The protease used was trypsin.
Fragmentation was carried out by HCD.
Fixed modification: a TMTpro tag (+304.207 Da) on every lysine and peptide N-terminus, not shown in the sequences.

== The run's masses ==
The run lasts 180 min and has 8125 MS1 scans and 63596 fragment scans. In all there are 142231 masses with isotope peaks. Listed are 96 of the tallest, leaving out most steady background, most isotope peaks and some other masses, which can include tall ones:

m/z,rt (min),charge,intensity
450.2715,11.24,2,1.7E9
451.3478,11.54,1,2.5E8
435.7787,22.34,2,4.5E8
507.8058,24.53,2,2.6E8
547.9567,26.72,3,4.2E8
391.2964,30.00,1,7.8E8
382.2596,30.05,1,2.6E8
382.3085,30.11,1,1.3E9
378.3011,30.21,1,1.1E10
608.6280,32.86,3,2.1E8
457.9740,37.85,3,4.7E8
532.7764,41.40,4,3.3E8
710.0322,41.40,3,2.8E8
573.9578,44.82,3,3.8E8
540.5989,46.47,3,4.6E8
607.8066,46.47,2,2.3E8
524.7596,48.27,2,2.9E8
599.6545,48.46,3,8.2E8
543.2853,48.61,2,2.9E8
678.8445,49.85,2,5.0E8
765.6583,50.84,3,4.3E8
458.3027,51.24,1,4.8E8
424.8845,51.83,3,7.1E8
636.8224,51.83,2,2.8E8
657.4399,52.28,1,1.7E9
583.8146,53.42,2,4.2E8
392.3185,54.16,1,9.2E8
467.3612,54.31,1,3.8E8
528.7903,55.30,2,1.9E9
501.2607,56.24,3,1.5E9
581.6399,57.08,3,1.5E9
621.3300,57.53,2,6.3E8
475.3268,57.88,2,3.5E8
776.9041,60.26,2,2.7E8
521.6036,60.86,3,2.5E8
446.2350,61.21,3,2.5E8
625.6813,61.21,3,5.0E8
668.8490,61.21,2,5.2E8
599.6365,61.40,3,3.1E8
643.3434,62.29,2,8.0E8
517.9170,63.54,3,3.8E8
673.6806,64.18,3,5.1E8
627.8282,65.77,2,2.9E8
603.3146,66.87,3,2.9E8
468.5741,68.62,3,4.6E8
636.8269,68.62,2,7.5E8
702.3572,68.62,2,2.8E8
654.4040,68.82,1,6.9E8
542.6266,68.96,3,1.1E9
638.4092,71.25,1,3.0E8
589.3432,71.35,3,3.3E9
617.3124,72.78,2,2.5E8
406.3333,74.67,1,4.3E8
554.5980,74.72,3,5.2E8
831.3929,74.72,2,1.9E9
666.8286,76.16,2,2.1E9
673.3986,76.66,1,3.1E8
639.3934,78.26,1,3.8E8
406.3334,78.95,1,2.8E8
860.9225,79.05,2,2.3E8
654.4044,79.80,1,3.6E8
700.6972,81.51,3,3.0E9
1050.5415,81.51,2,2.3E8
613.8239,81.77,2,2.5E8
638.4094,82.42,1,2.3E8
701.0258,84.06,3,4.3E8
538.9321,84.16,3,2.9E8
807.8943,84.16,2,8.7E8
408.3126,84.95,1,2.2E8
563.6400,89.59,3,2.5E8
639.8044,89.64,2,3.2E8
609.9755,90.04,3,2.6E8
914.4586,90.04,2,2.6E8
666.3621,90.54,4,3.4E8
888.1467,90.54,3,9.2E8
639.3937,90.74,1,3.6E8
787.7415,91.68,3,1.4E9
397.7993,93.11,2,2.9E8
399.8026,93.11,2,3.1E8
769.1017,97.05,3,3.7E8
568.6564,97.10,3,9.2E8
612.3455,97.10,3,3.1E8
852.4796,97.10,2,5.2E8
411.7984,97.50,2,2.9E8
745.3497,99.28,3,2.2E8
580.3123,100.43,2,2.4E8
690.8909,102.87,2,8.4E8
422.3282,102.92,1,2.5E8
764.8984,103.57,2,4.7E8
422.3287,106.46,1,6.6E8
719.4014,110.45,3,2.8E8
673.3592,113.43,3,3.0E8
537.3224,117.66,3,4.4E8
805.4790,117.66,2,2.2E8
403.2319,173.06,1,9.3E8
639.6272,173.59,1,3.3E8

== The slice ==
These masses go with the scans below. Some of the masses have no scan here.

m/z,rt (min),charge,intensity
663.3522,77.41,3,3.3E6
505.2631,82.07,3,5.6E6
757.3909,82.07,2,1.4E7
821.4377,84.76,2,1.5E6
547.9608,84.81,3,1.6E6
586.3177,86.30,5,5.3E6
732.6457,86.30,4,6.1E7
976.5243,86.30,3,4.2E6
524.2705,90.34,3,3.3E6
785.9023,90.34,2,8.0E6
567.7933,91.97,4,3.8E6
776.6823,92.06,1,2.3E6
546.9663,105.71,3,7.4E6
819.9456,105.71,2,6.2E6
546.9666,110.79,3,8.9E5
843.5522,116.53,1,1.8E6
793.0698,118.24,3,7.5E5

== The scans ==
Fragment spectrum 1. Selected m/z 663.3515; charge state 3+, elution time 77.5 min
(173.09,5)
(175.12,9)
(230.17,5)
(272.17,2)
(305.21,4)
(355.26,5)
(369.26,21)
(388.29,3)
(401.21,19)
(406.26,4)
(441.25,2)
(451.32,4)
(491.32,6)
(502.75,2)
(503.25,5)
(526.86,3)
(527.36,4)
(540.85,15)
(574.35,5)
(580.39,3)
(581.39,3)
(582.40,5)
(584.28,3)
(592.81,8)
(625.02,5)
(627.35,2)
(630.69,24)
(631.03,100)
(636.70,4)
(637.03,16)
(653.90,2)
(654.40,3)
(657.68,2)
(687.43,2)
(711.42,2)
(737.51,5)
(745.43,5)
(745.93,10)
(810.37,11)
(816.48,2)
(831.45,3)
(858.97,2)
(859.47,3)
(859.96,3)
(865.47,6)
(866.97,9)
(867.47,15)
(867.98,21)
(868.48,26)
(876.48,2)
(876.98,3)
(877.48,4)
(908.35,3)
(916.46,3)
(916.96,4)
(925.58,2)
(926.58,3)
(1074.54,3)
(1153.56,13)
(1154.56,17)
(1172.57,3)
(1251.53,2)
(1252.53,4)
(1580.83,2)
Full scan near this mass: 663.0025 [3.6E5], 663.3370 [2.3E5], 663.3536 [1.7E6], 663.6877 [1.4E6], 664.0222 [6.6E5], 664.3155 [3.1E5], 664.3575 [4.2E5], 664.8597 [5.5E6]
Best match: KPFVPENS[Phospho]PER - almost certain
Fragment matches: 175.12 = y1; 401.21 = y3; 908.35 = y7; 1251.53 = y10; 737.51 = b1; 369.26 = b1^2; 491.32 = b3^2; 540.85 = b4^2; 653.90 = b6^2; 584.28 = y5-H3PO4; 810.37 = y7-H3PO4; 1153.56 = y10-H3PO4; 745.43 = b8-H3PO4^2; 630.69 = parent-H3PO4^3; 657.68 = parent-NH3^3; 305.21 = cleaved tag; 654.40 = b6^2 iso1; 1154.56 = y10-H3PO4 iso1

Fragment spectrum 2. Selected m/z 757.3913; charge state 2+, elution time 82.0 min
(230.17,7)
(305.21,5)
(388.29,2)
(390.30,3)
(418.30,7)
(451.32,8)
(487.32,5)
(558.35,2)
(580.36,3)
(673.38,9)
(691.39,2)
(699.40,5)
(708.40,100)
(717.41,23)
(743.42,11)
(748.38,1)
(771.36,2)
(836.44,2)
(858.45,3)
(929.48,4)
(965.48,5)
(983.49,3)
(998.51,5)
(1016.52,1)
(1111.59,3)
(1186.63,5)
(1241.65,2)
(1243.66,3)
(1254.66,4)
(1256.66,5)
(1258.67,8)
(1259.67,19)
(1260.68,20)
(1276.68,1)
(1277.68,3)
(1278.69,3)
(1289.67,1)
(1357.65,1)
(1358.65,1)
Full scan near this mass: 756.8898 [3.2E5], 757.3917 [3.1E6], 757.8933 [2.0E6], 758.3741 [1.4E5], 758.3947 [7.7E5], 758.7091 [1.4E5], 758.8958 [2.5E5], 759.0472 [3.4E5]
Best match: LS[Phospho]ADYEK - almost certain
Fragment matches: 451.32 = y1; 580.36 = y2; 743.42 = y3; 858.45 = y4; 929.48 = y5; 418.30 = b1; 771.36 = b4; 998.51 = y6-H3PO4; 487.32 = b2-H3PO4; 558.35 = b3-H3PO4; 673.38 = b4-H3PO4; 836.44 = b5-H3PO4; 965.48 = b6-H3PO4; 390.30 = a1; 708.40 = parent-H3PO4^2; 748.38 = parent-H2O^2; 305.21 = cleaved tag

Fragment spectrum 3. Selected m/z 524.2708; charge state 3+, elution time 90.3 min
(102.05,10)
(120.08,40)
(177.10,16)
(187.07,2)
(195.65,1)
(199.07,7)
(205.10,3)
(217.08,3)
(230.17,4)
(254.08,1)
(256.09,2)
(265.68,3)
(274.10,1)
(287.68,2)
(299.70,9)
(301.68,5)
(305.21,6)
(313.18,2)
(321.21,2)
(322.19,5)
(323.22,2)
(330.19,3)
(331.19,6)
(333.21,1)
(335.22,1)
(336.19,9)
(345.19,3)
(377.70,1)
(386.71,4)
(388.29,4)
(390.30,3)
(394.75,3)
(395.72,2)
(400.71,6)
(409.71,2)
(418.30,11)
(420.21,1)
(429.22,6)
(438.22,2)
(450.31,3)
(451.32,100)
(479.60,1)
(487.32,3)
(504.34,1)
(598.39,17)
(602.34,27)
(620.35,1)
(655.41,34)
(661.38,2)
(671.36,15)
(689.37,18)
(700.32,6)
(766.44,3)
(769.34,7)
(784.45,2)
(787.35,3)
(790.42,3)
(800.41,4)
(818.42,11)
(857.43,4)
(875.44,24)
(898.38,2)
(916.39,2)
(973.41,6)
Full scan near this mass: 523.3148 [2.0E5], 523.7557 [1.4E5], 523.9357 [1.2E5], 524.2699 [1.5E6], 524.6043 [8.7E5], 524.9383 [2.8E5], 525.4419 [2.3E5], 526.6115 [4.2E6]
Best match: IS[Phospho]DSEGFK - almost certain
Fragment matches: 451.32 = y1; 598.39 = y2; 299.70 = y2^2; 655.41 = y3; 784.45 = y4; 418.30 = b1; 700.32 = b3; 787.35 = b4; 916.39 = b5; 973.41 = b6; 766.44 = y4-H2O; 487.32 = b2-H3PO4; 602.34 = b3-H3PO4; 689.37 = b4-H3PO4; 769.34 = b4-H2O; 818.42 = b5-H3PO4; 898.38 = b5-H2O; 875.44 = b6-H3PO4; 390.30 = a1; 177.10 = GF-CO internal; 187.07 = EG internal; 199.07 = SE-H2O internal; 205.10 = GF internal; 217.08 = SE internal; 256.09 = SEG-H2O internal; 274.10 = SEG internal; 102.05 = imm. E; 120.08 = imm. F; 305.21 = cleaved tag

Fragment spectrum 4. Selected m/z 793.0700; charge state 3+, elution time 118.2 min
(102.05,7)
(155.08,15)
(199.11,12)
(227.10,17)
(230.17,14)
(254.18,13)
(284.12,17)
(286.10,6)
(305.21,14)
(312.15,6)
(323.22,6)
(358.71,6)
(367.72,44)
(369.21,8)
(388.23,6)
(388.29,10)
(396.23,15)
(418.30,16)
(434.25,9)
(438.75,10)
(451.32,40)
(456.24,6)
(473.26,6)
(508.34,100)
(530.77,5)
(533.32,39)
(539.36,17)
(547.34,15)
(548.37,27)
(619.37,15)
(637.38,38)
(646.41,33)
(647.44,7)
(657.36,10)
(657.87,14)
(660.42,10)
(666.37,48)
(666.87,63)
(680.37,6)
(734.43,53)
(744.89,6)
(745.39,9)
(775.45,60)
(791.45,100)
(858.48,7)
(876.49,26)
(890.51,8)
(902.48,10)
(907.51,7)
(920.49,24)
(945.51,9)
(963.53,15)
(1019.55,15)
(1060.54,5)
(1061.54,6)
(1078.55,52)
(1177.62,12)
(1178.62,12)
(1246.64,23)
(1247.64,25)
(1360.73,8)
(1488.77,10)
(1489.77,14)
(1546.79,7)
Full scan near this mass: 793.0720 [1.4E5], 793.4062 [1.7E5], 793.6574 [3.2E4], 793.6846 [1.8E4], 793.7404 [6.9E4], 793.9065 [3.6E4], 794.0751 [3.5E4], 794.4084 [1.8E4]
Best match: LDIETSDVS[Phospho]LEGPEGK - almost certain
Fragment matches: 451.32 = y1; 508.34 = y2; 637.38 = y3; 734.43 = y4; 367.72 = y4^2; 791.45 = y5; 396.23 = y5^2; 920.49 = y6; 418.30 = b1; 533.32 = b2; 646.41 = b3; 775.45 = b4; 876.49 = b5; 963.53 = b6; 1078.55 = b7; 1177.62 = b8; 619.37 = y3-H2O; 358.71 = y4-H2O^2; 902.48 = y6-H2O; 858.48 = b5-H2O; 945.51 = b6-H2O; 1060.54 = b7-H2O; 1246.64 = b9-H3PO4; 1488.77 = b11-H3PO4; 155.08 = GP internal; 199.11 = PE-CO internal; 227.10 = PE internal; 284.12 = EGP internal; 102.05 = imm. E; 305.21 = cleaved tag; 1061.54 = b7-H2O iso1; 1178.62 = b8 iso1; 1247.64 = b9-H3PO4 iso1; 1489.77 = b11-H3PO4 iso1

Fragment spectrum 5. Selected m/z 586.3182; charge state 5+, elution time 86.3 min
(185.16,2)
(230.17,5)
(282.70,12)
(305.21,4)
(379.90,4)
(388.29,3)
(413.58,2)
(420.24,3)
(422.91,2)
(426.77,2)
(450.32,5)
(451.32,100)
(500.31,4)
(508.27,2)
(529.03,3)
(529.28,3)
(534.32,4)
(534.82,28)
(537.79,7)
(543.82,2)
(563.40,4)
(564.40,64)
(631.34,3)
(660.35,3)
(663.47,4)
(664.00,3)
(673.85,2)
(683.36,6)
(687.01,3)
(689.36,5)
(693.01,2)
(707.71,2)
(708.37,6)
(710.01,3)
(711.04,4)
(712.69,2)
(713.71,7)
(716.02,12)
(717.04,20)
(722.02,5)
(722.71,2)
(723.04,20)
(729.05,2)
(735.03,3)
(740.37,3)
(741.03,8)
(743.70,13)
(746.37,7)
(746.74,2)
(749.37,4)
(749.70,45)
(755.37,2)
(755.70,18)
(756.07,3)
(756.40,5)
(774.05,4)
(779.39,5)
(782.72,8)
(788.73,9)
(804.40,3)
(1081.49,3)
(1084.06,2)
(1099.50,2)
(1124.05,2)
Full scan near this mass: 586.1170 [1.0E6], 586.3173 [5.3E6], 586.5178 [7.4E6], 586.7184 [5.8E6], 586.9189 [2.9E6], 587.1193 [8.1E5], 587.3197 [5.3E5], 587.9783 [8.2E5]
Best match: DKFS[Phospho]PTQDRPESSTVLK - highly likely
Fragment matches: 451.32 = y1; 564.40 = y2; 282.70 = y2^2; 663.47 = y3; 534.32 = y7^2; 420.24 = b1; 426.77 = b2^2; 500.31 = b3^2; 804.40 = b8^2; 664.00 = b11^3; 693.01 = b12^3; 722.02 = b13^3; 755.70 = b14^3; 788.73 = b15^3; 534.82 = b4-H3PO4^2; 673.85 = b6-H2O^2; 1084.06 = b14-H3PO4^2; 1124.05 = b14-H2O^2; 305.21 = cleaved tag

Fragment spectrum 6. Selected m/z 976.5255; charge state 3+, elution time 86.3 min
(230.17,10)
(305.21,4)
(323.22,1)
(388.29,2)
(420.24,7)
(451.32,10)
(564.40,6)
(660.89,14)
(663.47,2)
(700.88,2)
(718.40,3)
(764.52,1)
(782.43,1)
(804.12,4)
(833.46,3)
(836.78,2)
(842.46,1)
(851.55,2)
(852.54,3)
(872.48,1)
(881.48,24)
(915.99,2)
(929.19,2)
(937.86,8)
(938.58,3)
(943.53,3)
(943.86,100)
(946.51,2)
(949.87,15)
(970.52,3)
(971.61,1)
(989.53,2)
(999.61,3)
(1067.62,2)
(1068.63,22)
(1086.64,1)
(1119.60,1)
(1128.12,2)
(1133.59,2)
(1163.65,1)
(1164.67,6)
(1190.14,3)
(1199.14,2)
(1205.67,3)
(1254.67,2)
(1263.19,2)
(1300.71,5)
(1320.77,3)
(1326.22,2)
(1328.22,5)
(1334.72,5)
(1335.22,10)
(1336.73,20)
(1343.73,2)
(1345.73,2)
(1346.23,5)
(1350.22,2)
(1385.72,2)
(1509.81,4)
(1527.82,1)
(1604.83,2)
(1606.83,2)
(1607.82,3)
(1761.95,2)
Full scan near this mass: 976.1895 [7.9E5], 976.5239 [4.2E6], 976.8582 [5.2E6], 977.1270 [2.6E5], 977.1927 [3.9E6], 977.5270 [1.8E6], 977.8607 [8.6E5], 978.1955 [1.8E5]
The same neutral mass as scan 5, at another charge and at about the same time. Shared peaks include scan 5's b1, y1, y2 and y3.
Best match: DKFS[Phospho]PTQDRPESSTVLK - highly likely
Fragment matches: 451.32 = y1; 564.40 = y2; 663.47 = y3; 764.52 = y4; 851.55 = y5; 938.58 = y6; 1067.62 = y7; 1164.67 = y8; 1320.77 = y9; 660.89 = y9^2; 718.40 = y10^2; 782.43 = y11^2; 1761.95 = y13; 881.48 = y13^2; 1254.67 = y16^2; 836.78 = y16^3; 420.24 = b1; 852.54 = b2; 999.61 = b3; 872.48 = y13-H2O^2; 915.99 = y14-H3PO4^2; 989.53 = y15-H3PO4^2; 1205.67 = y16-H3PO4^2; 1068.63 = b4-H3PO4; 1509.81 = b8-H3PO4; 833.46 = b9-H3PO4^2; 946.51 = b11-H3PO4^2; 1133.59 = b15-H3PO4^2; 1190.14 = b16-H3PO4^2; 971.61 = a3; 943.86 = parent-H3PO4^3; 970.52 = parent-H2O^3; 305.21 = cleaved tag

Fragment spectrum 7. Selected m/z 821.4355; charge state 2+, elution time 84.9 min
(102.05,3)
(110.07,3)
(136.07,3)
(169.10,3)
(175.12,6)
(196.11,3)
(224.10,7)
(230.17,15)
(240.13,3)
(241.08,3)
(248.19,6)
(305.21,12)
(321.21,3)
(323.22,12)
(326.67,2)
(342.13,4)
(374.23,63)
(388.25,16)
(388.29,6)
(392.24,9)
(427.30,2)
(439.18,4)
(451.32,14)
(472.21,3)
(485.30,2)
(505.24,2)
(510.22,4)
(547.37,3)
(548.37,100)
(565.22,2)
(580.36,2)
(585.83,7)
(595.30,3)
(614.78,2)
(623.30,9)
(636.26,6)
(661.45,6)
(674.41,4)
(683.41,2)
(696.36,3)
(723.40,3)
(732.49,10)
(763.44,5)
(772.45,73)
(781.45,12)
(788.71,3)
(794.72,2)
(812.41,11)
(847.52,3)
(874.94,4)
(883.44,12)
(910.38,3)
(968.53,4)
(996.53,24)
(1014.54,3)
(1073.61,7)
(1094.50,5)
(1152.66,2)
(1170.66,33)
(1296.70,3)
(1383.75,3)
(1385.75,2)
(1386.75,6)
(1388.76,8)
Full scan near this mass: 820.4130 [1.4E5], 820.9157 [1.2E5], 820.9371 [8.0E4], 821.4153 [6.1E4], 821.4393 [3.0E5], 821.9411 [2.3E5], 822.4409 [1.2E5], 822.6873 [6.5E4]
Best match: S[Phospho]PPEDAIPK - almost certain
Fragment matches: 451.32 = y1; 548.37 = y2; 661.45 = y3; 732.49 = y4; 847.52 = y5; 1073.61 = y7; 1170.66 = y8; 585.83 = y8^2; 472.21 = b1; 910.38 = b5; 1094.50 = b7; 1152.66 = y8-H2O; 812.41 = b5-H3PO4; 883.44 = b6-H3PO4; 996.53 = b7-H3PO4; 772.45 = parent-H3PO4^2; 342.13 = PED internal; 439.18 = PPED internal; 510.22 = PPEDA internal; 623.30 = PPEDAI internal; 102.05 = imm. E; 305.21 = cleaved tag

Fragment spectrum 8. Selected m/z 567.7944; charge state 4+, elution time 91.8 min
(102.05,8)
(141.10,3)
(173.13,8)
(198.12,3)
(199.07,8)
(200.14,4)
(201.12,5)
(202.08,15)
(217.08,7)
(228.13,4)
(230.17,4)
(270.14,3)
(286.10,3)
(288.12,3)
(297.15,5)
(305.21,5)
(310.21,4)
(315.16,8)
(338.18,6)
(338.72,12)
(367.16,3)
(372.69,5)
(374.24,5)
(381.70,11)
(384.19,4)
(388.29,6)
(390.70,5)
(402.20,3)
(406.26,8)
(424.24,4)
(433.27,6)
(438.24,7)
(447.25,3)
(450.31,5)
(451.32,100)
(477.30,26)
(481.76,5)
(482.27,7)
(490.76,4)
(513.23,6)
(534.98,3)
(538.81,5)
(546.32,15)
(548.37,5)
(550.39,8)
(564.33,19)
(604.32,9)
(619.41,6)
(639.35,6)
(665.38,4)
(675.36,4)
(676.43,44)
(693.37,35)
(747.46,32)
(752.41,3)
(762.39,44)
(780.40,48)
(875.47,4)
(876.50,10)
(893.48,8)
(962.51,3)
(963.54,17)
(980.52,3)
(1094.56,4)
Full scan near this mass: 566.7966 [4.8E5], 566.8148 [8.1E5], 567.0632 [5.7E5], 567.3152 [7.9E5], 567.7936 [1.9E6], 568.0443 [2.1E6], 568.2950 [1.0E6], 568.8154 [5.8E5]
Best match: TASESISNLSEAGS[Phospho]VK - almost certain
Fragment matches: 451.32 = y1; 550.39 = y2; 406.26 = b1; 477.30 = b2; 564.33 = b3; 693.37 = b4; 780.40 = b5; 893.48 = b6; 980.52 = b7; 1094.56 = b8; 619.41 = y3-H3PO4; 310.21 = y3-H3PO4^2; 676.43 = y4-H3PO4; 338.72 = y4-H3PO4^2; 747.46 = y5-H3PO4; 374.24 = y5-H3PO4^2; 876.50 = y6-H3PO4; 963.54 = y7-H3PO4; 482.27 = y7-H3PO4^2; 538.81 = y8-H3PO4^2; 639.35 = y10-H3PO4^2; 546.32 = b3-H2O; 675.36 = b4-H2O; 762.39 = b5-H2O; 875.47 = b6-H2O; 962.51 = b7-H2O; 665.38 = a4; 752.41 = a5; 173.13 = SI-CO internal; 199.07 = SE-H2O internal; 200.14 = NL-CO internal; 201.12 = SI internal; 202.08 = SN internal; 217.08 = SE internal; 228.13 = NL internal; 288.12 = ASE internal; 297.15 = ISN-H2O internal; 315.16 = ISN internal; 402.20 = SISN internal; 102.05 = imm. E; 305.21 = cleaved tag

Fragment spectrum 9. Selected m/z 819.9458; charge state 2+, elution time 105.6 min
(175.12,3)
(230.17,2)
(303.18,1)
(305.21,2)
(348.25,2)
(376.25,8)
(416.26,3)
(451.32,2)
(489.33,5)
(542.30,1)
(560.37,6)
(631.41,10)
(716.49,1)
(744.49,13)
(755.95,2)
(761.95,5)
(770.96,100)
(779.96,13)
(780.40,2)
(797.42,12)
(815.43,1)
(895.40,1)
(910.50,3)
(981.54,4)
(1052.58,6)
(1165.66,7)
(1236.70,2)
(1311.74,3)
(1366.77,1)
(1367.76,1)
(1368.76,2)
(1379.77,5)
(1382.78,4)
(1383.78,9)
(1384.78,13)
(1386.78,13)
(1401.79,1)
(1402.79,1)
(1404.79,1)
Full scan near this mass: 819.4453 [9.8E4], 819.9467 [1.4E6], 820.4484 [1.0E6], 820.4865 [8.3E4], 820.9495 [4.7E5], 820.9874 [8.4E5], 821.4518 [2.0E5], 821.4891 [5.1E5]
Best match: ALAALPSAGS[Phospho]LQR - more likely than not; else ALAALPS[Phospho]AGSLQR - less likely
The doubt is over which residue is modified.
Fragment matches for the first candidate: 175.12 = y1; 303.18 = y2; 416.26 = y3; 895.40 = y8; 376.25 = b1; 489.33 = b2; 560.37 = b3; 631.41 = b4; 744.49 = b5; 542.30 = y5-H3PO4; 797.42 = y8-H3PO4; 910.50 = y9-H3PO4; 981.54 = y10-H3PO4; 1052.58 = y11-H3PO4; 1165.66 = y12-H3PO4; 348.25 = a1; 716.49 = a5; 770.96 = parent-H3PO4^2; 305.21 = cleaved tag

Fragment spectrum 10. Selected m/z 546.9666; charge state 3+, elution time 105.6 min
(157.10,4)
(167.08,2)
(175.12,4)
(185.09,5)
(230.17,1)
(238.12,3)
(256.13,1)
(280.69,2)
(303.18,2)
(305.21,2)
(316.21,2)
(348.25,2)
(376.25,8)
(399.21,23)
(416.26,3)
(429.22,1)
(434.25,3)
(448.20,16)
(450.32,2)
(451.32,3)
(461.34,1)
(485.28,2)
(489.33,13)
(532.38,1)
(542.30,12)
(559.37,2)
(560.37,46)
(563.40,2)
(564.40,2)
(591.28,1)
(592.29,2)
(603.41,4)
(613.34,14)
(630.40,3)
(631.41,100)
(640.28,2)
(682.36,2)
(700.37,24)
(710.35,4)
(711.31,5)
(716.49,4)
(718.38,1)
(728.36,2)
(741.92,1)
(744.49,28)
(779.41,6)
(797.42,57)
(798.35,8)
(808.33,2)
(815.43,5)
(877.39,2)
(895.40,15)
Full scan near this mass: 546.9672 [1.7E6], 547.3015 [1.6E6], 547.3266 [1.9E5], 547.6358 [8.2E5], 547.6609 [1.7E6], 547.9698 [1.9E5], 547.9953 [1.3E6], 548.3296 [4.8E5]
Best match: ALAALPSAGS[Phospho]LQR - almost certain
Fragment matches: 175.12 = y1; 303.18 = y2; 416.26 = y3; 640.28 = y5; 711.31 = y6; 798.35 = y7; 895.40 = y8; 448.20 = y8^2; 376.25 = b1; 489.33 = b2; 560.37 = b3; 631.41 = b4; 744.49 = b5; 485.28 = y4-H3PO4; 542.30 = y5-H3PO4; 613.34 = y6-H3PO4; 700.37 = y7-H3PO4; 797.42 = y8-H3PO4; 877.39 = y8-H2O; 399.21 = y8-H3PO4^2; 348.25 = a1; 461.34 = a2; 532.38 = a3; 603.41 = a4; 716.49 = a5; 157.10 = PS-CO internal; 167.08 = PS-H2O internal; 185.09 = PS internal; 238.12 = PSA-H2O internal; 256.13 = PSA internal; 305.21 = cleaved tag

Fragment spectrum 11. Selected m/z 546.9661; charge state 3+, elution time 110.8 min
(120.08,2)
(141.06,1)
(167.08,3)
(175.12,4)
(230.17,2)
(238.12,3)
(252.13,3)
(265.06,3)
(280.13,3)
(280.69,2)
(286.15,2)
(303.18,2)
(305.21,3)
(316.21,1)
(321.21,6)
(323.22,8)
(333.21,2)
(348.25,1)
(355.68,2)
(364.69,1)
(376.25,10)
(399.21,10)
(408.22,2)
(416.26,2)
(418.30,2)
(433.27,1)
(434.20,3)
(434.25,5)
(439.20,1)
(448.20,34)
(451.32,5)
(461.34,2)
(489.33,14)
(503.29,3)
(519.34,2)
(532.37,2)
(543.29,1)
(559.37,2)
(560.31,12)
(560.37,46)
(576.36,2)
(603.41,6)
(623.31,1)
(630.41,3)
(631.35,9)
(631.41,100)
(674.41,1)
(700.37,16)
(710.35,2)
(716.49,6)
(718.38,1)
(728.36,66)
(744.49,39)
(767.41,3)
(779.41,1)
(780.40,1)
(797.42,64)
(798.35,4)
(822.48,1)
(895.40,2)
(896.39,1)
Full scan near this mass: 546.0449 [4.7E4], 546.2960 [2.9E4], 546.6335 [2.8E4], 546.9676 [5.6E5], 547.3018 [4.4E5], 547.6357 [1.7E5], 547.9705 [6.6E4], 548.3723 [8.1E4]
Same precursor as scan 10, but 5 min later. A modification may sit on another residue here, which would move the fragments between the two sites. Recurring here: that scan's b4, b5, y1, y2, y3, y7, y8 and y8^2.
Best match: ALAALPS[Phospho]AGSLQR - almost certain
Fragment matches: 175.12 = y1; 303.18 = y2; 416.26 = y3; 503.29 = y4; 560.31 = y5; 631.35 = y6; 798.35 = y7; 895.40 = y8; 448.20 = y8^2; 376.25 = b1; 489.33 = b2; 560.37 = b3; 631.41 = b4; 744.49 = b5; 286.15 = y2-NH3; 543.29 = y5-NH3; 700.37 = y7-H3PO4; 797.42 = y8-H3PO4; 399.21 = y8-H3PO4^2; 439.20 = y8-H2O^2; 623.31 = y12-H2O^2; 348.25 = a1; 461.34 = a2; 532.37 = a3; 603.41 = a4; 716.49 = a5; 265.06 = PS[Phospho] internal; 305.21 = cleaved tag

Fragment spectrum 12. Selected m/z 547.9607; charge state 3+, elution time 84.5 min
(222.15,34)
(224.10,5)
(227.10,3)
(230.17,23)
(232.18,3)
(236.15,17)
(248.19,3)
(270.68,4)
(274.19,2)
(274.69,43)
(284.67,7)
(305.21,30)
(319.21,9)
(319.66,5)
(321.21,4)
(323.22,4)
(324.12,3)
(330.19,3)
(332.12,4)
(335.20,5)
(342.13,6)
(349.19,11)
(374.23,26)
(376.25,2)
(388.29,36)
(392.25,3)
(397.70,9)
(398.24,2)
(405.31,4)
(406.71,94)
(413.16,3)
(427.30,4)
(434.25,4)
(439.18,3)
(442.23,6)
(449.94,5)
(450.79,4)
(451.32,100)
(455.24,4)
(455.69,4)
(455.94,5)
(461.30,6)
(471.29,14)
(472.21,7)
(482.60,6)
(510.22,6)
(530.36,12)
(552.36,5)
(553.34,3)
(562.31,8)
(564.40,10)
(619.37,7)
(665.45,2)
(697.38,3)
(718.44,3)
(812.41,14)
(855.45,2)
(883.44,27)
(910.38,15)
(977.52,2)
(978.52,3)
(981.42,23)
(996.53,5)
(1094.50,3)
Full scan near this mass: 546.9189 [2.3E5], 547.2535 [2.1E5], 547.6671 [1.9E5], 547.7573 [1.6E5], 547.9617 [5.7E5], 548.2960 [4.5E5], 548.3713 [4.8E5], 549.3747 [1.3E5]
The same neutral mass as scan 7, at another charge and at about the same time. Shared peaks include scan 7's b1, b5, b7 and y1.
Best match: S[Phospho]PPEDAIPK - almost certain
Fragment matches: 451.32 = y1; 274.69 = y2^2; 472.21 = b1; 910.38 = b5; 981.42 = b6; 1094.50 = b7; 530.36 = y2-H2O; 471.29 = b2-H3PO4; 697.38 = b4-H3PO4; 812.41 = b5-H3PO4; 883.44 = b6-H3PO4; 996.53 = b7-H3PO4; 324.12 = PED-H2O internal; 342.13 = PED internal; 413.16 = PEDA internal; 439.18 = PPED internal; 510.22 = PPEDA internal; 305.21 = cleaved tag

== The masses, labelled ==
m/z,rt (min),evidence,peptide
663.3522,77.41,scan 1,KPFVPENS[Phospho]PER
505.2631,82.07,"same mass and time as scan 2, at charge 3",LS[Phospho]ADYEK
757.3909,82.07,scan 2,LS[Phospho]ADYEK
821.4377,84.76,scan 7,S[Phospho]PPEDAIPK
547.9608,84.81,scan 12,S[Phospho]PPEDAIPK
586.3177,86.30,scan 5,DKFS[Phospho]PTQDRPESSTVLK
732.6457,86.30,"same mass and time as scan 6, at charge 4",DKFS[Phospho]PTQDRPESSTVLK
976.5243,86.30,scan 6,DKFS[Phospho]PTQDRPESSTVLK
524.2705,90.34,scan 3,IS[Phospho]DSEGFK
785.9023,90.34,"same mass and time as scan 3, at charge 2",IS[Phospho]DSEGFK
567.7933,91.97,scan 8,TASESISNLSEAGS[Phospho]VK
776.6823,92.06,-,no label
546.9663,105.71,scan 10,ALAALPSAGS[Phospho]LQR
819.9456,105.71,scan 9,ALAALPSAGS[Phospho]LQR (site uncertain)
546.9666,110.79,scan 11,ALAALPS[Phospho]AGSLQR
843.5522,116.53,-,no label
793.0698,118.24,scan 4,LDIETSDVS[Phospho]LEGPEGK